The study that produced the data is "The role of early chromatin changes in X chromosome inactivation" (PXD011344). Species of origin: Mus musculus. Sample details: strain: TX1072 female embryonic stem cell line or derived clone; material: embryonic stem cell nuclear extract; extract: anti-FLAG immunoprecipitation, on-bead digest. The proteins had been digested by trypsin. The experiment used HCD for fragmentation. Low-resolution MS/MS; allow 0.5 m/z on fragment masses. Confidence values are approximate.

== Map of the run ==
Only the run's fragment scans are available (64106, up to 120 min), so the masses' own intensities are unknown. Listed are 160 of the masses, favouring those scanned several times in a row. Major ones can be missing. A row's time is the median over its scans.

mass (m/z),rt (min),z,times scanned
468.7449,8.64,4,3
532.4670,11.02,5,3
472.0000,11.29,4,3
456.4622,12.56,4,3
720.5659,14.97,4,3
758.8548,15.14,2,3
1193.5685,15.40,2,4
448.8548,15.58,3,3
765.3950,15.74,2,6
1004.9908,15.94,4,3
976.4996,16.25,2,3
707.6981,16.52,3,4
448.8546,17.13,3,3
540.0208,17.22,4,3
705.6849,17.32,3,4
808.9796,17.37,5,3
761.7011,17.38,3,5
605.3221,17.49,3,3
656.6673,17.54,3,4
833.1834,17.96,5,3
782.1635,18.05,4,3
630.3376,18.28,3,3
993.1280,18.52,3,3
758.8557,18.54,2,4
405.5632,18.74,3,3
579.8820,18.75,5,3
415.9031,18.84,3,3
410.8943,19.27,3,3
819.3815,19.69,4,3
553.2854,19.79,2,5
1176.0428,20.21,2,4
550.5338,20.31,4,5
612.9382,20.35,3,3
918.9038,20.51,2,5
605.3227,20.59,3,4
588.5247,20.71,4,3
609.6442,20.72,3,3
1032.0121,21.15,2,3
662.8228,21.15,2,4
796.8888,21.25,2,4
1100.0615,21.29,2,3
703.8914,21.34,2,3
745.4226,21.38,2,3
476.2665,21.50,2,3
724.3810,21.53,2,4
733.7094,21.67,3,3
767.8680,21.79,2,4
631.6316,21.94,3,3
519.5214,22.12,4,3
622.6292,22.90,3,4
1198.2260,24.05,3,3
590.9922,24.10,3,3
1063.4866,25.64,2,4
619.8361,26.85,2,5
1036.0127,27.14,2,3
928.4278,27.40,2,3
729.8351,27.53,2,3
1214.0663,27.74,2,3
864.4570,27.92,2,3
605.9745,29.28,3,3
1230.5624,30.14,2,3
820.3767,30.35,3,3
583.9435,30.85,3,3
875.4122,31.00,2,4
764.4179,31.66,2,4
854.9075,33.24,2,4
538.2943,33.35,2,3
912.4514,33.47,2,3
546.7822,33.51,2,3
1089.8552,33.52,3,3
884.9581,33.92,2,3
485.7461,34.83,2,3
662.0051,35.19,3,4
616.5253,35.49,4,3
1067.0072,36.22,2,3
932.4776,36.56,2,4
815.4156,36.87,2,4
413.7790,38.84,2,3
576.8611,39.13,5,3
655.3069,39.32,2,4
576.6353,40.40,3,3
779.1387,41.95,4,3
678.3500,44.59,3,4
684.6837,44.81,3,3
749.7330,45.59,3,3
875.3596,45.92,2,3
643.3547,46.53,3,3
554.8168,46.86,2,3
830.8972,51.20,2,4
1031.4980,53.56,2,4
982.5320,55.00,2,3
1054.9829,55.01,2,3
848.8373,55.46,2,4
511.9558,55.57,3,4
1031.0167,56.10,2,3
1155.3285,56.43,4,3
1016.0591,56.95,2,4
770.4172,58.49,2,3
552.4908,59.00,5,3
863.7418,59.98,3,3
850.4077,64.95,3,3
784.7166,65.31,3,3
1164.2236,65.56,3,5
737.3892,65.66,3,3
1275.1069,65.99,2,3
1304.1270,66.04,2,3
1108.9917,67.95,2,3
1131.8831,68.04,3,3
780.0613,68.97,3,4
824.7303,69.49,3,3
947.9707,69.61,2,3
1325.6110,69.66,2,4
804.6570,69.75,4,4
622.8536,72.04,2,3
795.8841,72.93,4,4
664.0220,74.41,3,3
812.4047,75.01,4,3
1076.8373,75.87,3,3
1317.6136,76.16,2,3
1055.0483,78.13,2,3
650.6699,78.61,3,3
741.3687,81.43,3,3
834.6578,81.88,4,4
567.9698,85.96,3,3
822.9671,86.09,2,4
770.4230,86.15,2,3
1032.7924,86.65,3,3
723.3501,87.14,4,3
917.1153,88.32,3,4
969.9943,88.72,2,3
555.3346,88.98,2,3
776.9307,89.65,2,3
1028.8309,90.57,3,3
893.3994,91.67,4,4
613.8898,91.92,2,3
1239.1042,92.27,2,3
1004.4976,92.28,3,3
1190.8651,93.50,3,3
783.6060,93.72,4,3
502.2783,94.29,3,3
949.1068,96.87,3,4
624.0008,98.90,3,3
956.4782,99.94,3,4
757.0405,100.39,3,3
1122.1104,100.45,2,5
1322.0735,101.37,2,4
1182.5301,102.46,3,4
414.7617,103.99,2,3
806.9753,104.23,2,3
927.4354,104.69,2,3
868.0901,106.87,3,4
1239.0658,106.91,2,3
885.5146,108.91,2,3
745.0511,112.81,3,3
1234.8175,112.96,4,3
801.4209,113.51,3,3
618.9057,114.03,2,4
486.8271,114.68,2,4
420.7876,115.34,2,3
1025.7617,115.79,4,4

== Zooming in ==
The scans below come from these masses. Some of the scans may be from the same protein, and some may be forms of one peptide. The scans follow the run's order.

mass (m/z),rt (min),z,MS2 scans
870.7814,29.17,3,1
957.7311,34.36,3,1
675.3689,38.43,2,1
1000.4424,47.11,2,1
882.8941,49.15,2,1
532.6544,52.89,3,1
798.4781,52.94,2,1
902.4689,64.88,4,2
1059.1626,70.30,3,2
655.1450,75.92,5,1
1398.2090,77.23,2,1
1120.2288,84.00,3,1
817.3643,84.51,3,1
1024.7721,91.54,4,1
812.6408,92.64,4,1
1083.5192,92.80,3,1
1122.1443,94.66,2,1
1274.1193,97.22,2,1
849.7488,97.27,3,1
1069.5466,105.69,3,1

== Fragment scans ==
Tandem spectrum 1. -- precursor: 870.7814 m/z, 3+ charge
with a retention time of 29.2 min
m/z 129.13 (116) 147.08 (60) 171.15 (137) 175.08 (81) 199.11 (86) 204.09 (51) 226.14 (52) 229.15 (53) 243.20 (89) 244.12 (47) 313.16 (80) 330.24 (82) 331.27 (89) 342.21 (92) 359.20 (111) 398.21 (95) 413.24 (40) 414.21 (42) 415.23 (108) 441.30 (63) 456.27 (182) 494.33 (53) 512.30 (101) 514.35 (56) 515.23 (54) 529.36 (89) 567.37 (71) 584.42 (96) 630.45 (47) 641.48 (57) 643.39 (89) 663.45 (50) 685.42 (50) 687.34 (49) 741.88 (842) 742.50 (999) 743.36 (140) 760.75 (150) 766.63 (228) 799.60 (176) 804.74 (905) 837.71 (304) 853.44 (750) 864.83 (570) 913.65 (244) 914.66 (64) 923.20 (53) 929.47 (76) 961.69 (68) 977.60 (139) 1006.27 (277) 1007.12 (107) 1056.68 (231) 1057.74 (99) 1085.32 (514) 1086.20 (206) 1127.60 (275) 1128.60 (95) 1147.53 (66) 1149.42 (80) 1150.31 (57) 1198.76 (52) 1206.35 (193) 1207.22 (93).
Best match: no confident match

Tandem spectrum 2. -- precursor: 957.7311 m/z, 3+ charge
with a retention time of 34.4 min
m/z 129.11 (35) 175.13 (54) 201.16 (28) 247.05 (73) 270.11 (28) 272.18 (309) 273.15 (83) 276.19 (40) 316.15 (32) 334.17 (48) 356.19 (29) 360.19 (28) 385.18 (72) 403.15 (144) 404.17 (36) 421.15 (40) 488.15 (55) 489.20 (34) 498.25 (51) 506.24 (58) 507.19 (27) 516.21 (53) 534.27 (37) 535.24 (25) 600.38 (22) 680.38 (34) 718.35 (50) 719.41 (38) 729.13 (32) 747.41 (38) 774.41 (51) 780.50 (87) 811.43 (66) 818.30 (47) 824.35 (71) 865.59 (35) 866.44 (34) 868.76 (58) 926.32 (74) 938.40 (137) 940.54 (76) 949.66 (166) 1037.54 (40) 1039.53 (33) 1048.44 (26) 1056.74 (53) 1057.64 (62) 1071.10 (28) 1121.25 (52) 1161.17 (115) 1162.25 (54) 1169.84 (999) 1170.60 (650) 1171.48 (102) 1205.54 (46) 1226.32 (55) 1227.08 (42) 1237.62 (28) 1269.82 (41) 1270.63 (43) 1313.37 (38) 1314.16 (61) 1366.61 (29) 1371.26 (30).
Best match: MDSSLPEEEEDEDKEAVNGSGSMETR - 0.99
Annotated peaks:
y1: 175.13
y2: 276.19
y6: 680.38
y8: 824.35
y9: 938.40
y10: 1037.54
y12: 1237.62
y20^2+: 1121.25
y21^2+: 1169.84
y22^2+: 1226.32
y23^2+: 1269.82
b2: 247.05
b3: 334.17
b4: 421.15
b5: 534.27
b4-H2O: 403.15
b5-H2O: 516.21
b4-H2O 13C: 404.17

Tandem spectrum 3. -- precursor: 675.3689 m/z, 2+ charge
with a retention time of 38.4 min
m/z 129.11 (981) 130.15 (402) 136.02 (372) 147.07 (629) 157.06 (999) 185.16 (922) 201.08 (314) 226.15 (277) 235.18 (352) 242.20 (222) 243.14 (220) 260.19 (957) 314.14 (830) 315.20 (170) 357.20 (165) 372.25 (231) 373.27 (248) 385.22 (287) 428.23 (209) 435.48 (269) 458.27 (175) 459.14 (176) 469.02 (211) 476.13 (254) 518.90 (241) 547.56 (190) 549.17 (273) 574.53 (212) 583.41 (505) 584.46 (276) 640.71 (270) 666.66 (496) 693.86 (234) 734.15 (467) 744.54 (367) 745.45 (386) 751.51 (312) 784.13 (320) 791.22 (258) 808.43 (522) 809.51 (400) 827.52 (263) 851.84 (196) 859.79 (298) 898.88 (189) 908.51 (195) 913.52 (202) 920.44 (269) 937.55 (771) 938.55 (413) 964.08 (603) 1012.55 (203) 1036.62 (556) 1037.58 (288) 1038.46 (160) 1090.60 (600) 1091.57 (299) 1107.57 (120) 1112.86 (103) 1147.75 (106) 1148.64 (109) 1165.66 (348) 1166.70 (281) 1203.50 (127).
Best match: ALEVEGFKTDIK - 0.99
Annotated peaks:
y1: 147.07
y2: 260.19
y6: 751.51
y7: 808.43
y8: 937.55
y9: 1036.62
y9^2+: 518.90
y10: 1165.66
y10^2+: 583.41
b2: 185.16
b3: 314.14
b10: 1090.60
y1-H2O: 129.11
y2-H2O: 242.20
y3-H2O: 357.20
y4-H2O: 458.27
y10-NH3: 1148.64
y10-H2O^2+: 574.53
a2: 157.06
a4: 385.22
prec-H2O^2+: 666.66
y8 13C: 938.55
y9 13C: 1037.58
b10 13C: 1091.57
y10 13C: 1166.70

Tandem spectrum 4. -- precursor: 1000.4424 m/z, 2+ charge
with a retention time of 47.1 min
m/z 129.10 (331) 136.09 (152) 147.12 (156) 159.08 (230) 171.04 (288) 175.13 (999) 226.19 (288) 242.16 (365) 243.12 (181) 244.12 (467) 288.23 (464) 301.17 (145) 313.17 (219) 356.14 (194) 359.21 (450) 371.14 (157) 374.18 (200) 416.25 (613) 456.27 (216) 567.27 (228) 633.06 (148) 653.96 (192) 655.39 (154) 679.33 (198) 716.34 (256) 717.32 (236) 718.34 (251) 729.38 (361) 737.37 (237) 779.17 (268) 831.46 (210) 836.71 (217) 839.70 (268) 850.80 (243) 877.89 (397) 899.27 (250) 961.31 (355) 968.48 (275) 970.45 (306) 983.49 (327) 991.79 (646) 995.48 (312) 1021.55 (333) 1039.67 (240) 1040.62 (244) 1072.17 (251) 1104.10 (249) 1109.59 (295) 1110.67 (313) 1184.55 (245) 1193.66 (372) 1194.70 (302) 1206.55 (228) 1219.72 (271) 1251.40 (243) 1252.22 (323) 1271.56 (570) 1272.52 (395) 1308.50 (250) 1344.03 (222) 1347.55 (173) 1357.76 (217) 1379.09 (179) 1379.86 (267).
Best match: GLEDSNISYGSYEEPDPK - 0.99
Annotated peaks:
y1: 147.12
y2: 244.12
y3: 359.21
y4: 456.27
y9: 1021.55
y10: 1184.55
y11: 1271.56
y15^2+: 850.80
b2: 171.04
b7: 729.38
y1-H2O: 129.10
y2-H2O: 226.19
y5-H2O: 567.27
prec-H2O^2+: 991.79
imm(Y): 136.09
y11 13C: 1272.52

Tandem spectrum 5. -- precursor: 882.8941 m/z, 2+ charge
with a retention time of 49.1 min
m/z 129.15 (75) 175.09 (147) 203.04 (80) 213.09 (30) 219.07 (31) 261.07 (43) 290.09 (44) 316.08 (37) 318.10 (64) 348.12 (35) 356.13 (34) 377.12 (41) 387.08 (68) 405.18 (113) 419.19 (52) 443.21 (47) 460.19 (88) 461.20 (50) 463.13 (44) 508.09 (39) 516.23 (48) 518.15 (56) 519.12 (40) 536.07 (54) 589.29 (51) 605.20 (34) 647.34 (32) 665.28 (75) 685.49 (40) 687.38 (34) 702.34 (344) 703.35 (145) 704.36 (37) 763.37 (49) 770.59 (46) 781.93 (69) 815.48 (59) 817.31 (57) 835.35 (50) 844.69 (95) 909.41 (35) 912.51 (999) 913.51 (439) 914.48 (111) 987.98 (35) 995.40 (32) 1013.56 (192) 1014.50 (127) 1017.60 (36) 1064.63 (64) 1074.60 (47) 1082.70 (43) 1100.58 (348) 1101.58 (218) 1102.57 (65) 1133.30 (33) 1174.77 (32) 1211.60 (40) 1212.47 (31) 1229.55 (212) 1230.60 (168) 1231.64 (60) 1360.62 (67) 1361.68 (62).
Best match: MADSMESTPLPSVEDR - 0.99
Annotated peaks:
y3: 419.19
y5: 605.20
y6: 702.34
y7: 815.48
y8: 912.51
y9: 1013.56
y10: 1100.58
y11: 1229.55
y12: 1360.62
y14^2+: 781.93
b2: 203.04
b3: 318.10
b4: 405.18
b5: 536.07
b6: 665.28
y11-H2O: 1211.60
b4-H2O: 387.08
b6-H2O: 647.34
b8-H2O: 835.35
a4: 377.12
a5: 508.09
y1 or a2: 175.09
y6 13C: 703.35
y8 13C: 913.51
y9 13C: 1014.50
y10 13C: 1101.58
y11 13C: 1230.60
y12 13C: 1361.68

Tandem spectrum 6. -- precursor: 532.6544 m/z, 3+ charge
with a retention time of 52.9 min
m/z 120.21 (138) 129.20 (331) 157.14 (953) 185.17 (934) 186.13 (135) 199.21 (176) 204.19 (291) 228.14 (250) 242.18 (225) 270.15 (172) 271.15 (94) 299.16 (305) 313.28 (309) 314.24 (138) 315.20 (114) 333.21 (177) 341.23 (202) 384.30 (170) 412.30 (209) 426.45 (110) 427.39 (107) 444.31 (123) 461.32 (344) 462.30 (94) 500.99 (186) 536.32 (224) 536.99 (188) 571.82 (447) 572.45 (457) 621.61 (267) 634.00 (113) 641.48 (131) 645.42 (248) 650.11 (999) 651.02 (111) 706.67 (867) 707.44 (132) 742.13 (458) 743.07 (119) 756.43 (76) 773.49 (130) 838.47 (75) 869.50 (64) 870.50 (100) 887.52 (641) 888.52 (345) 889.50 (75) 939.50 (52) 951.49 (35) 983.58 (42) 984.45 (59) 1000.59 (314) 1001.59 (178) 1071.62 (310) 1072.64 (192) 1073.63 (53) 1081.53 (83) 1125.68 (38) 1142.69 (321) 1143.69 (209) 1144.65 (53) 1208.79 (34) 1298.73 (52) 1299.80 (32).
Best match: IALGVAAINQAIKEGK - 0.99
Annotated peaks:
y2: 204.19
y3: 333.21
y4: 461.32
y6: 645.42
y7: 773.49
y8: 887.52
y9: 1000.59
y9^2+: 500.99
y10: 1071.62
y10^2+: 536.32
y11: 1142.69
y11^2+: 571.82
y12^2+: 621.61
y13: 1298.73
y13^2+: 650.11
y14^2+: 706.67
y15^2+: 742.13
b2: 185.17
b9^2+: 412.30
b10: 951.49
y1-H2O: 129.20
y7-NH3: 756.43
y8-H2O: 869.50
y8-NH3: 870.50
y9-NH3: 983.58
y11-NH3: 1125.68
a2: 157.14
a3: 270.15
y8^2+ or y4-NH3: 444.31
y4 13C: 462.30
y8 13C: 888.52
y9 13C: 1001.59
y10 13C: 1072.64
y11 13C: 1143.69
y13 13C: 1299.80

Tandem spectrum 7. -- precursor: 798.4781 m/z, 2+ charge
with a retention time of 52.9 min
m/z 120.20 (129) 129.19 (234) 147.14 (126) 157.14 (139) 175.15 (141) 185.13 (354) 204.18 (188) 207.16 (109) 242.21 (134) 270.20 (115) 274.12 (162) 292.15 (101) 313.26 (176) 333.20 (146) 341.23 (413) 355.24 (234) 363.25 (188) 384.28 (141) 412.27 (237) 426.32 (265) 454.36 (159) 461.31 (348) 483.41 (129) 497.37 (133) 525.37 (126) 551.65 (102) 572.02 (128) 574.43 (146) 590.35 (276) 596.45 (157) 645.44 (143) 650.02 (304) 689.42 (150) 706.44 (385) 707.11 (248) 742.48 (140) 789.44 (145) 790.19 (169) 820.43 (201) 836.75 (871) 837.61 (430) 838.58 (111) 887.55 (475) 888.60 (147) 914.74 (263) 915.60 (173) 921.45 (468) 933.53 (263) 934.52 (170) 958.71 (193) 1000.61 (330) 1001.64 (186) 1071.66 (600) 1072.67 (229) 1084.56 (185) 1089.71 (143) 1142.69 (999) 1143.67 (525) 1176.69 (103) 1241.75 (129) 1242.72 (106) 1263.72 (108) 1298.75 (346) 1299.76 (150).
Same neutral mass as scan 6, at another charge and at about the same time. Shared peaks include scan 6's y8, y9, y10, y11, y11^2+, y13, y13^2+ and y14^2+.
Best match: IALGVAAINQAIKEGK - 0.99
Annotated peaks:
y1: 147.14
y2: 204.18
y3: 333.20
y4: 461.31
y5: 574.43
y6: 645.44
y8: 887.55
y9: 1000.61
y10: 1071.66
y11: 1142.69
y11^2+: 572.02
y12: 1241.75
y13: 1298.75
y13^2+: 650.02
y14^2+: 706.44
b2: 185.13
b4: 355.24
b5: 454.36
b6: 525.37
b7: 596.45
b13: 1263.72
y1-H2O: 129.19
b10-H2O: 933.53
a2: 157.14
a3: 270.20
a5: 426.32
a6: 497.37
prec-H2O^2+: 789.44
y8 13C: 888.60
y9 13C: 1001.64
y10 13C: 1072.67
y11 13C: 1143.67
y12 13C: 1242.72
y13 13C: 1299.76

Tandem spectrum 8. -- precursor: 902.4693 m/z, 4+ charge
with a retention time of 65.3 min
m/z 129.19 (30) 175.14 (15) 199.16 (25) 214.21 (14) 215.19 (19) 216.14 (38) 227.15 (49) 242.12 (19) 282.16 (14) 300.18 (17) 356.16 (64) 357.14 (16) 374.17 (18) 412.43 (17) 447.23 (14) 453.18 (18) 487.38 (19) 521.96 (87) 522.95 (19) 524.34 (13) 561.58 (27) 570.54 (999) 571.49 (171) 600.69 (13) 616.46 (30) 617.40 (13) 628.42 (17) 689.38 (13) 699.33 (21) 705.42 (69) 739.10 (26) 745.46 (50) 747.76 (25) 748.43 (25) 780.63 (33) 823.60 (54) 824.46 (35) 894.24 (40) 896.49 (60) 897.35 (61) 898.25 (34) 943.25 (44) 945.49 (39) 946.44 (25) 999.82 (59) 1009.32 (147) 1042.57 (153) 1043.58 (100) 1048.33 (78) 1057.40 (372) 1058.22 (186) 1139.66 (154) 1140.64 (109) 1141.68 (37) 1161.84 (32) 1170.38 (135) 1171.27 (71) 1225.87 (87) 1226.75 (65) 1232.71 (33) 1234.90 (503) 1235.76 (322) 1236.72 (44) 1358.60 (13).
Best match: ELSKPEKVSIPERYVELDPEEPPSLEELQAR - 0.90
Annotated peaks:
y5: 616.46
y6: 745.46
y8: 945.49
y9: 1042.57
y9^2+: 521.96
y10: 1139.66
y10^2+: 570.54
b16^2+: 943.25
b17^2+: 999.82
b20^2+: 1170.38
b21^2+: 1234.90
y3-H2O: 356.16
b21-H2O^2+: 1225.87
b18^2+ or y18^2+: 1057.40
y3-H2O 13C: 357.14
y5 13C: 617.40
y8 13C: 946.44
y9 13C: 1043.58
y10 13C: 1140.64

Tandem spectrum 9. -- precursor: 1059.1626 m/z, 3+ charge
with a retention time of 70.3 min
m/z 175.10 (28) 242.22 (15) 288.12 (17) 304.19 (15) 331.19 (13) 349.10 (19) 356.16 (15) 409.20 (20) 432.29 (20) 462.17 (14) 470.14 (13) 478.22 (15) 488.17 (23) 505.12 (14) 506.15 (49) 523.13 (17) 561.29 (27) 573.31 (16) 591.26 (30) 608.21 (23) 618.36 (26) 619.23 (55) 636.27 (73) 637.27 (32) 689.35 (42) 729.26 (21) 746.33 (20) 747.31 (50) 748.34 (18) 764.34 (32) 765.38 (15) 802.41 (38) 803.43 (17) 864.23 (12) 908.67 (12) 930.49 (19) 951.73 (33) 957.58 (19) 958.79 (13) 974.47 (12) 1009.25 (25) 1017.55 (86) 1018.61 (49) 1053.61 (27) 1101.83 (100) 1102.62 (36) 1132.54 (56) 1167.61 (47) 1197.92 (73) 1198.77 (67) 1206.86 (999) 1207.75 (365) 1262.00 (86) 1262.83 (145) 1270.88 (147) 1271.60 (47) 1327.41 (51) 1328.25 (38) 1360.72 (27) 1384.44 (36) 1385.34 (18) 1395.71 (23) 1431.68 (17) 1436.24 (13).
Best match: SSMCNLQPLGQDRNSLADLDSQLQEQER - 0.99
Annotated peaks:
y4: 561.29
y5: 689.35
y6: 802.41
y8: 1017.55
y9: 1132.54
y11: 1360.72
y17^2+: 1009.25
y19^2+: 1101.83
y21^2+: 1206.86
y22^2+: 1270.88
y23^2+: 1327.41
y24^2+: 1384.44
b5: 523.13
b6: 636.27
b7: 764.34
b9: 974.47
b5-NH3: 506.15
b6-H2O: 618.36
b6-NH3: 619.23
b7-NH3: 747.31
y22-H2O^2+ or y22-NH3^2+: 1262.00
b6 13C: 637.27
b7-NH3 13C: 748.34
b7 13C: 765.38
y6 13C: 803.43
y8 13C: 1018.61

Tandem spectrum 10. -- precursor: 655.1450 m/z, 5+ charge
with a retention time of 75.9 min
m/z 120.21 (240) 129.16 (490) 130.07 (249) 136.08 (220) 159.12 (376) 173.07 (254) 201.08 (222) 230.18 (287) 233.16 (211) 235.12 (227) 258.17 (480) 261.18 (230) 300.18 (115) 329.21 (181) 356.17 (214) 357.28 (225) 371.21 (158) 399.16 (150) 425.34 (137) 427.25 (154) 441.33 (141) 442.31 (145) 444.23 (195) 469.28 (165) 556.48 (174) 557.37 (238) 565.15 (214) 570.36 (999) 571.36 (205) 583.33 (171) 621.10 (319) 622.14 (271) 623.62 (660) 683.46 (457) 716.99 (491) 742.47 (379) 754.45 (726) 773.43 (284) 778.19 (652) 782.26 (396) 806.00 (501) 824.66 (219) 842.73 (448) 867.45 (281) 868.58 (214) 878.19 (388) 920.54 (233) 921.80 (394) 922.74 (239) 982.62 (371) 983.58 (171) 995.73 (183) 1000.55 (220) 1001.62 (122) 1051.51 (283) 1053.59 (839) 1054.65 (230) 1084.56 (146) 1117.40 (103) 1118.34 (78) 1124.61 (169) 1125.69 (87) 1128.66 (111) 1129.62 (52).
Best match: FAHLLNQSQEDFSAEAELLKLQEEVVRK - 0.90
Annotated peaks:
y7^2+: 444.23
y8: 1000.55
y9: 1128.66
y13^2+: 778.19
y14^2+: 842.73
y15^2+: 878.19
y16^2+: 921.80
y19^2+: 1117.40
b3: 356.17
b4: 469.28
b4^2+: 235.12
y1-H2O: 129.16
b2-H2O: 201.08
y12^2+ or y6-NH3: 742.47
y8 13C: 1001.62
y9 13C: 1129.62

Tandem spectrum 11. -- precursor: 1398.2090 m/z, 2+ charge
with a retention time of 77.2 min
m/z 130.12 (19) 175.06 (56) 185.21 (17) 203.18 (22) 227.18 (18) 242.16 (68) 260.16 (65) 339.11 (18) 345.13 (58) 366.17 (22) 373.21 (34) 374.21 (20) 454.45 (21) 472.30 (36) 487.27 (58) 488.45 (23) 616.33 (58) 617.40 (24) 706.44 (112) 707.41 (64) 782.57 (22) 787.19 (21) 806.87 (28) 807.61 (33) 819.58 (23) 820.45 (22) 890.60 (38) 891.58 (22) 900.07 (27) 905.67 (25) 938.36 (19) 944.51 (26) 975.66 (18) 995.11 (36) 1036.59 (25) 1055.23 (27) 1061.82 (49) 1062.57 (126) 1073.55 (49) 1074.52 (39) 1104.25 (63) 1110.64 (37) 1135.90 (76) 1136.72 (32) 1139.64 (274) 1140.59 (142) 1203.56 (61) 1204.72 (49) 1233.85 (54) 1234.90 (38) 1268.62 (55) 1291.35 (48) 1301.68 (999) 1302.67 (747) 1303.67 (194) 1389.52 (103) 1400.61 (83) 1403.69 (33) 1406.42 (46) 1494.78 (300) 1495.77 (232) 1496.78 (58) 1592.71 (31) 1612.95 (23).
Best match: VSIPERYVELDPEEPPSLEELQAR - 0.90
Annotated peaks:
y1: 175.06
y3: 374.21
y4: 487.27
y5: 616.33
y10: 1139.64
y11: 1268.62
y13: 1494.78
b8: 944.51
b9: 1073.55
b11: 1301.68
y14-NH3: 1592.71
prec-H2O^2+: 1389.52
y4 13C: 488.45
y5 13C: 617.40
b9 13C: 1074.52
y10 13C: 1140.59
b11 13C: 1302.67
y13 13C: 1495.77

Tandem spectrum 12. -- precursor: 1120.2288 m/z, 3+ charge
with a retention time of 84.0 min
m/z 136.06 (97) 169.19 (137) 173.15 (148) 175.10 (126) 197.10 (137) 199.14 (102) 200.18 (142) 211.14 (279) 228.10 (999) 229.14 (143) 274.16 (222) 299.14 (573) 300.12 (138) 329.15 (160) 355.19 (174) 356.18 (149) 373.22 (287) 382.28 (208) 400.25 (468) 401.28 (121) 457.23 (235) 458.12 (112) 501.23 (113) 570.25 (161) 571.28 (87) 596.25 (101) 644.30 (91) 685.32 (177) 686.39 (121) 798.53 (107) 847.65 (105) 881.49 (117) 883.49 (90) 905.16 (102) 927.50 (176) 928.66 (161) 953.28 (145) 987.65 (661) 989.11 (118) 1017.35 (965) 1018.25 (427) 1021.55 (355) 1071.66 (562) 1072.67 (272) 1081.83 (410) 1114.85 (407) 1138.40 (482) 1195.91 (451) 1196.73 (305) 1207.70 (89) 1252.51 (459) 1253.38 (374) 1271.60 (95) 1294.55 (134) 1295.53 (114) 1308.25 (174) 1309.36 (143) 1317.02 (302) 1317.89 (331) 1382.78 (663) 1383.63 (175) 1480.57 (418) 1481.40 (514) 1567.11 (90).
Best match: VQATPVMELDLEPQDYDLDISRELSKPEK - 0.90
Annotated peaks:
y3: 373.22
y4: 501.23
y17^2+: 1017.35
y18^2+: 1081.83
y19^2+: 1138.40
y20^2+: 1195.91
y21^2+: 1252.51
y22^2+: 1317.02
y25^2+: 1480.57
y25^3+: 987.65
b2: 228.10
b3: 299.14
b4: 400.25
b6: 596.25
b28^3+: 1071.66
y3-H2O: 355.19
y5-H2O: 570.25
b2-NH3: 211.14
b4-H2O: 382.28
a2: 200.18
imm(Y): 136.06
b4 13C: 401.28

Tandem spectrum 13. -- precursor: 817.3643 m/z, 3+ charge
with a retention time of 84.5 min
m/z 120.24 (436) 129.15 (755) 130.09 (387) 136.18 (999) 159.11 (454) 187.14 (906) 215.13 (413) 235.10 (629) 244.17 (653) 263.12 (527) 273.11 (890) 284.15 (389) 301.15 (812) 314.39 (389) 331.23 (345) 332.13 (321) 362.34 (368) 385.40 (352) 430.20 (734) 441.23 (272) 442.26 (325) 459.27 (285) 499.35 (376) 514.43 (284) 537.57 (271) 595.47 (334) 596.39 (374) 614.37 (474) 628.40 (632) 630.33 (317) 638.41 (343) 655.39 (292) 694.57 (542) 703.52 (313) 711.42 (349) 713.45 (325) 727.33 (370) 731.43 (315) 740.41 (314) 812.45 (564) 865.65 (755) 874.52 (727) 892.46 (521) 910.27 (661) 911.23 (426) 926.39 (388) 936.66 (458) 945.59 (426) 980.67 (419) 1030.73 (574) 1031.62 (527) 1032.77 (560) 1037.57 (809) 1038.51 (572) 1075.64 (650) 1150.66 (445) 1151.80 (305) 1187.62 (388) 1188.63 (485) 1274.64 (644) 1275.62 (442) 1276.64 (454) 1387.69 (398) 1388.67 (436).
Best match: NWEMAYTDTGMIYFIDHNTK - 0.99
Annotated peaks:
y3: 362.34
y4: 499.35
y5: 614.37
y6: 727.33
y7: 874.52
y8: 1037.57
y9: 1150.66
y15^2+: 910.27
y16^2+: 945.59
y18^2+: 1075.64
b2: 301.15
b3: 430.20
y1-H2O: 129.15
a2: 273.11
y11-H2O^3+ or y11-NH3^3+: 441.23
imm(F): 120.24
imm(Y): 136.18
imm(W): 159.11
y8 13C: 1038.51
y9 13C: 1151.80

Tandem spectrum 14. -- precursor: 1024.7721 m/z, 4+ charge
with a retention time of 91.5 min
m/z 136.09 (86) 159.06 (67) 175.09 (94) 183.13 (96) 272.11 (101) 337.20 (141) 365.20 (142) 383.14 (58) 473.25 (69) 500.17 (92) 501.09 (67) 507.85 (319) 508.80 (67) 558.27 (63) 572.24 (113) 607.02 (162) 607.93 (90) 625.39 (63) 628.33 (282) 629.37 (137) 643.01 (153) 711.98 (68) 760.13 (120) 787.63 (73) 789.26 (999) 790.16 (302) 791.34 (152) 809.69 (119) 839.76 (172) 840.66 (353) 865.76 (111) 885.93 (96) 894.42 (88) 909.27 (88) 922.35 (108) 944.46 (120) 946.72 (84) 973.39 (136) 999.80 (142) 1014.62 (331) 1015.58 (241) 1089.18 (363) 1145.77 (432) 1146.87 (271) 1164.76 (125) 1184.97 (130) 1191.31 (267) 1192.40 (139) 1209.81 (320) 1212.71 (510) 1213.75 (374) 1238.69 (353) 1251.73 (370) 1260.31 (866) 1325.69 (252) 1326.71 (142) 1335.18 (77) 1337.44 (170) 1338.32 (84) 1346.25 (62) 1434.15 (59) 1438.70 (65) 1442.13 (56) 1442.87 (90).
Best match: RVEDESLDN(deam)TWLNRTDTMIQTPGPLPTPQLTSTVLR - 0.45; or RVEDESLDNTWLN(deam)RTDTMIQTPGPLPTPQLTSTVLR - 0.35; or RVEDESLDNTWLNRTDTMIQ(deam)TPGPLPTPQLTSTVLR - 0.10
The site of the modification is ambiguous.
Annotated peaks, assuming the first:
y1: 175.09
y7: 789.26
y9: 1014.62
y9^2+: 507.85
y11: 1212.71
y11^2+: 607.02
y12: 1325.69
y13^2+: 711.98
y16^2+: 839.76
b4: 500.17
b8: 944.46
b13^2+: 787.63
b14^2+: 865.76
b16^2+: 973.39
b18^2+: 1089.18
b19^2+: 1145.77
b20^2+: 1209.81
b21^2+: 1260.31
b21^3+: 840.66
b23^2+: 1337.44
b25^2+: 1442.87
b21-H2O^2+: 1251.73
imm(W): 159.06
y7 13C: 790.16
y9 13C: 1015.58
y11 13C: 1213.75
y12 13C: 1326.71

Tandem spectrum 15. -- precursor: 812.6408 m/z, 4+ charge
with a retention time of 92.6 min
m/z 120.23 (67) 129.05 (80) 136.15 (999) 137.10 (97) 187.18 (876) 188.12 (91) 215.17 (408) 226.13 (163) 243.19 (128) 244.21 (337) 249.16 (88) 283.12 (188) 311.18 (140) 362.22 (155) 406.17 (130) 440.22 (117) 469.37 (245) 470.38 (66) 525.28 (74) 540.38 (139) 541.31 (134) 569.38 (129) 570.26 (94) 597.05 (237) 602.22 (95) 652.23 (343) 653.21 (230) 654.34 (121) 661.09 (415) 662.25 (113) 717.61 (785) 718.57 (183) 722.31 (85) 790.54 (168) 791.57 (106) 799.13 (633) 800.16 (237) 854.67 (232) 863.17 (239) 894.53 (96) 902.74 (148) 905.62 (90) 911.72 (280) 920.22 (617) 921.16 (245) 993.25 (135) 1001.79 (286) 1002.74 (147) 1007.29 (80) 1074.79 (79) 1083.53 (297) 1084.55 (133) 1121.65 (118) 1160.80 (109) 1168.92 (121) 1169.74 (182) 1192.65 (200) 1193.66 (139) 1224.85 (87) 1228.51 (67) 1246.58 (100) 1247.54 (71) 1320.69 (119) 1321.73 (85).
Best match: TIFYEEQGDYYNQYIQACLDHLAPKPK - 0.99
Annotated peaks:
y2: 244.21
y4: 469.37
y5: 540.38
y7: 790.54
y8: 905.62
y10: 1121.65
y11: 1192.65
y11^2+: 597.05
y12: 1320.69
y12^2+: 661.09
y13^2+: 717.61
y14^2+: 799.13
y15^2+: 863.17
y16^2+: 920.22
y17^2+: 1001.79
b2: 215.17
b3: 362.22
b4: 525.28
b9: 1083.53
b10: 1246.58
y1-H2O: 129.05
y18-NH3^2+: 1074.79
b10-H2O: 1228.51
a2: 187.18
imm(F): 120.23
imm(Y): 136.15
y4 13C: 470.38
y7 13C: 791.57
b9 13C: 1084.55
y11 13C: 1193.66
b10 13C: 1247.54
y12 13C: 1321.73

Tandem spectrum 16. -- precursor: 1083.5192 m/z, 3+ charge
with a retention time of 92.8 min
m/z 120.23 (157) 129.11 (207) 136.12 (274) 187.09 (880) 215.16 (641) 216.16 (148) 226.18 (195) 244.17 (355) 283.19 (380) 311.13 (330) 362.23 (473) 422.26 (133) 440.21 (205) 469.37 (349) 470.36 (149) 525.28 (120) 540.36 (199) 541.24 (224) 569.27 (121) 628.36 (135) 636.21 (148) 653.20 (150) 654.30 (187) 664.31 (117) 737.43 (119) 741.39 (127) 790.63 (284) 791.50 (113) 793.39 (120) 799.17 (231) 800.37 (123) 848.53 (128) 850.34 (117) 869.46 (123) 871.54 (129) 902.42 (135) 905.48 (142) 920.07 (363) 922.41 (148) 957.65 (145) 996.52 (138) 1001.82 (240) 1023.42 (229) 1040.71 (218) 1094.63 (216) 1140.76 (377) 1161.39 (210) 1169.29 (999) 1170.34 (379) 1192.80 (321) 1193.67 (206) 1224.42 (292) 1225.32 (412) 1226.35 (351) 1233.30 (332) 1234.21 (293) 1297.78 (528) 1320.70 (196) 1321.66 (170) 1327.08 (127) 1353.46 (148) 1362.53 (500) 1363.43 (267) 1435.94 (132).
Best match: TIFYEEQGDYYNQYIQACLDHLAPKPK with an M+1 precursor - 0.90
Annotated peaks:
y2: 244.17
y4: 469.37
y5: 540.36
y7: 790.63
y8: 905.48
y11: 1192.80
y12: 1320.70
y14^2+: 799.17
y16^2+: 920.07
y17^2+: 1001.82
y19^2+: 1140.76
y20^2+: 1169.29
y21^2+: 1233.30
y22^2+: 1297.78
y23^2+: 1362.53
b2: 215.16
b3: 362.23
b4: 525.28
b5: 654.30
y1-H2O: 129.11
y2-H2O: 226.18
a2: 187.09
imm(F): 120.23
imm(Y): 136.12
y4 13C: 470.36
y7 13C: 791.50
y11 13C: 1193.67
y12 13C: 1321.66

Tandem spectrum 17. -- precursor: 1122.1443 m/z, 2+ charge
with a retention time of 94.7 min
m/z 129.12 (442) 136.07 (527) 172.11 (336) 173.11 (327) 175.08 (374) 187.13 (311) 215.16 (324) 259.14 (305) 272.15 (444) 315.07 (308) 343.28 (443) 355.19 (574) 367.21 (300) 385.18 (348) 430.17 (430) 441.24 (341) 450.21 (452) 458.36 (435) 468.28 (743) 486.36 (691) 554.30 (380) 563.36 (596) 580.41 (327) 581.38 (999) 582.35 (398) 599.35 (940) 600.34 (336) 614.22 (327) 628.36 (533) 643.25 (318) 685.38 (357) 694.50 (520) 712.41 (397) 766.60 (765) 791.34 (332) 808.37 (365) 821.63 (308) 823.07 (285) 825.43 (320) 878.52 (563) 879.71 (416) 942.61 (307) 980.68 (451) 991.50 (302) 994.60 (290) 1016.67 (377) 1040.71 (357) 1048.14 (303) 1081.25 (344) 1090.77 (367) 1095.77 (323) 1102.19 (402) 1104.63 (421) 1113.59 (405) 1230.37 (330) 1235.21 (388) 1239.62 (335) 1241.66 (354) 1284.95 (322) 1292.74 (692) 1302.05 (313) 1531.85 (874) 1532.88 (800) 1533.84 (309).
Best match: TLSALLLPAAGLEDVSLHVAPR - 0.90
Annotated peaks:
y1: 175.08
y2: 272.15
y3: 343.28
y8: 878.52
y12: 1292.74
y15: 1531.85
y15^2+: 766.60
y16^2+: 823.07
b2: 215.16
b5: 486.36
b6: 599.35
b7: 712.41
b4-H2O: 355.19
b5-H2O: 468.28
b6-H2O: 581.38
b7-H2O: 694.50
a2: 187.13
b6-H2O 13C: 582.35
b6 13C: 600.34
y15 13C: 1532.88

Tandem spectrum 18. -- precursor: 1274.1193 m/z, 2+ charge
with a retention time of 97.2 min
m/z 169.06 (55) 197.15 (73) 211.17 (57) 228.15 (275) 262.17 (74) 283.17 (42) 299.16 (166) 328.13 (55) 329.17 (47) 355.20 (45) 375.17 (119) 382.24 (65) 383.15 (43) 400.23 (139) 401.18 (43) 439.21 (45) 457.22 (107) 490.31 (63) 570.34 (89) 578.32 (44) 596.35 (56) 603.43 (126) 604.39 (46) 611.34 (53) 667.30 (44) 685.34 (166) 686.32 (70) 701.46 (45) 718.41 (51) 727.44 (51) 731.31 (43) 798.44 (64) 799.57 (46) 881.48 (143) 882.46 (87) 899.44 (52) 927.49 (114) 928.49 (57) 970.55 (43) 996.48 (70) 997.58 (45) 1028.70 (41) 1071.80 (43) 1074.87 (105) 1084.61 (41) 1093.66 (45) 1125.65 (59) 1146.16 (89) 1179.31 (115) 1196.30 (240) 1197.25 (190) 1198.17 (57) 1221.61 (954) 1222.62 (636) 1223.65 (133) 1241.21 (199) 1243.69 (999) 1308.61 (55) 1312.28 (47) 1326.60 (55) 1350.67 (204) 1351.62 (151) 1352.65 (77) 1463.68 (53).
Against scan 12, the neutral mass is about 811.44 Da lighter. Recurring here: scan 12's b2, b3, b4 and b6. Shifted by that mass, divided by the ion's charge: that scan's y25^2+ to 1074.87 (y18^2+ here).
Best match: VQATPVMELDLEPQDYDLDISR - 0.99
Annotated peaks:
y2: 262.17
y3: 375.17
y4: 490.31
y5: 603.43
y6: 718.41
y7: 881.48
y8: 996.48
y10: 1221.61
y11: 1350.67
y12: 1463.68
y18^2+: 1074.87
b2: 228.15
b3: 299.16
b4: 400.23
b6: 596.35
b7: 727.44
b10: 1084.61
b12: 1326.60
y6-NH3: 701.46
b2-NH3: 211.17
b4-H2O: 382.24
b6-H2O: 578.32
b12-H2O: 1308.61
b4 13C: 401.18
y5 13C: 604.39
y7 13C: 882.46
y8 13C: 997.58
y10 13C: 1222.62
y11 13C: 1351.62

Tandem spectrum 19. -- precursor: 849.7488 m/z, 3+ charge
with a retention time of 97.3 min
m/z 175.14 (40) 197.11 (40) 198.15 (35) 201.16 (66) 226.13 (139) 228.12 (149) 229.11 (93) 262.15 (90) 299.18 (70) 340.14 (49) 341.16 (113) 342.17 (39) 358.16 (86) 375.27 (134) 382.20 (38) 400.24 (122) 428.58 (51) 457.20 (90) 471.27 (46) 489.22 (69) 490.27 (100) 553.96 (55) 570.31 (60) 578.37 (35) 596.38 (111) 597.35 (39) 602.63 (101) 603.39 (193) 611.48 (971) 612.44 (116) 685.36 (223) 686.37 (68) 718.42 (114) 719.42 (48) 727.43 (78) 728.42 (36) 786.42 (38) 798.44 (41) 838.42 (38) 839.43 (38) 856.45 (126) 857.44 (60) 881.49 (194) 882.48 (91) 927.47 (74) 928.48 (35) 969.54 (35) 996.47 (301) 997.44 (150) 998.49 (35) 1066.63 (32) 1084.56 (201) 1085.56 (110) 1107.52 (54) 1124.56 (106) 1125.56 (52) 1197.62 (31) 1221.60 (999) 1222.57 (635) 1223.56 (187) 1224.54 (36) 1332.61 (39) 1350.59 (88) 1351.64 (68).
Same neutral mass as scan 18, in a different charge state and at about the same time. Recurring here: that scan's y3, y4, y5, y6, y7, y8, y10 and y11.
Best match: VQATPVMELDLEPQDYDLDISR - 0.99
Annotated peaks:
y1: 175.14
y2: 262.15
y3: 375.27
y4: 490.27
y5: 603.39
y6: 718.42
y7: 881.49
y8: 996.47
y9: 1124.56
y10: 1221.60
y10^2+: 611.48
y11: 1350.59
b2: 228.12
b3: 299.18
b4: 400.24
b6: 596.38
b7: 727.43
b8: 856.45
b9: 969.54
b10: 1084.56
b11: 1197.62
y3-NH3: 358.16
y9-NH3: 1107.52
y11-H2O: 1332.61
b4-H2O: 382.20
b6-H2O: 578.37
b8-H2O: 838.42
b8-NH3: 839.43
b10-H2O: 1066.63
b6 13C: 597.35
y6 13C: 719.42
b7 13C: 728.42
b8 13C: 857.44
y7 13C: 882.48
y8 13C: 997.44
b10 13C: 1085.56
y9 13C: 1125.56
y10 13C: 1222.57
y11 13C: 1351.64

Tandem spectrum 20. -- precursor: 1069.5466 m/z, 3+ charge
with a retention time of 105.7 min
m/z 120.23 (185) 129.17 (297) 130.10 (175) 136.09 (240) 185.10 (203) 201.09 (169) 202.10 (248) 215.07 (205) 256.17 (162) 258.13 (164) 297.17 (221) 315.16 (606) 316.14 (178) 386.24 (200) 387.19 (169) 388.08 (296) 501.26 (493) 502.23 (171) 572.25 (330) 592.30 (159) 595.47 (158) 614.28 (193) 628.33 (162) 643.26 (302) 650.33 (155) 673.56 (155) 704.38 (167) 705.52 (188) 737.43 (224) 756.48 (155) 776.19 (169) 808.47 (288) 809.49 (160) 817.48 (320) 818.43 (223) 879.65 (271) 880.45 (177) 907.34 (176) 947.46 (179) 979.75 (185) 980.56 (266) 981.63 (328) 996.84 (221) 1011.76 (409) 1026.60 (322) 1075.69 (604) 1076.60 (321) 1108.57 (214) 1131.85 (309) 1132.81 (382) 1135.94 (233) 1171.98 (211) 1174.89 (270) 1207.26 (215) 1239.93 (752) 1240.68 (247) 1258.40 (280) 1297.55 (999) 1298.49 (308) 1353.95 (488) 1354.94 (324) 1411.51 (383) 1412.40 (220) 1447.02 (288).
Best match: NSLADLDSQLQEQERIINISYALASEASK - 0.99
Annotated peaks:
y6: 592.30
y7: 705.52
y8: 776.19
y10: 1026.60
y17^2+: 947.46
y18^2+: 1011.76
y19^2+: 1075.69
y20^2+: 1131.85
y22^2+: 1239.93
y23^2+: 1297.55
y24^2+: 1353.95
y25^2+: 1411.51
y26^2+: 1447.02
b2: 202.10
b3: 315.16
b4: 386.24
b5: 501.26
b6: 614.28
y1-H2O: 129.17
b2-NH3: 185.10
b21-H2O^2+: 1207.26
imm(Y): 136.09
b5 13C: 502.23

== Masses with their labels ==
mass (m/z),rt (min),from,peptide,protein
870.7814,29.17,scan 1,unknown,-
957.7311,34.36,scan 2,MDSSLPEEEEDEDKEAVNGSGSMETR,Magi3
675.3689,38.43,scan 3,ALEVEGFKTDIK,Ccdc77
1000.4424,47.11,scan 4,GLEDSNISYGSYEEPDPK,Taf1
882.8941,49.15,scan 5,MADSMESTPLPSVEDR,Ccdc77
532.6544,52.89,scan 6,IALGVAAINQAIKEGK,Iqgap3
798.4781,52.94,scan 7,IALGVAAINQAIKEGK,Iqgap3
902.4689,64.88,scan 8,ELSKPEKVSIPERYVELDPEEPPSLEELQAR,Plekha7 (or a close relative)
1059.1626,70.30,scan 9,SSMCNLQPLGQDRNSLADLDSQLQEQER,Plekha7 (or a close relative)
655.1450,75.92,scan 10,FAHLLNQSQEDFSAEAELLKLQEEVVRK,Iqgap3
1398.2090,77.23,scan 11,VSIPERYVELDPEEPPSLEELQAR,Plekha7 (or a close relative)
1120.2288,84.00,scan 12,VQATPVMELDLEPQDYDLDISRELSKPEK,Plekha7 (or a close relative)
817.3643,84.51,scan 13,NWEMAYTDTGMIYFIDHNTK,Magi3
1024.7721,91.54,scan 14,RVEDESLDN(deam)TWLNRTDTMIQTPGPLPTPQLTSTVLR (site uncertain),Stag1
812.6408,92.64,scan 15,TIFYEEQGDYYNQYIQACLDHLAPKPK,Iqgap3
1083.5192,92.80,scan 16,TIFYEEQGDYYNQYIQACLDHLAPKPK with an M+1 precursor,Iqgap3
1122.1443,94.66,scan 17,TLSALLLPAAGLEDVSLHVAPR,Iqgap3
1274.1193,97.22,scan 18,VQATPVMELDLEPQDYDLDISR,Plekha7 (or a close relative)
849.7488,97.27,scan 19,VQATPVMELDLEPQDYDLDISR,Plekha7 (or a close relative)
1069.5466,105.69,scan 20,NSLADLDSQLQEQERIINISYALASEASK,Plekha7 (or a close relative)

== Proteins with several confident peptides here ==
- Scans 2 and 13: 2 peptides of Membrane-associated guanylate kinase, WW and PDZ domain-containing protein 3 (Magi3, Q9EQJ9). These scans cover residues 234-259 and 301-320 of its 1476 residues.
- Scans 3 and 5: 2 peptides of Coiled-coil domain-containing protein 77 (Ccdc77, Q9CZH8). These scans cover residues 35-50 and 414-425 of its 489 residues.
- Scans 6, 7, 10, 15, 16 and 17: 4 peptides of IQ motif containing GTPase activating protein 3 (Iqgap3, B9EKT6). These scans cover residues 544-565, 610-625, 858-885 and 1499-1525 of its 1632 residues.
- Scans 8, 9, 11, 12, 18, 19 and 20: 6 peptides of Isoform 2 of Pleckstrin homology domain-containing family A member 7 (Plekha7, Q3UIL6-2). These scans cover residues 1146-1198 and 1212-1253 of its 1266 residues. Each could also come from a close relative.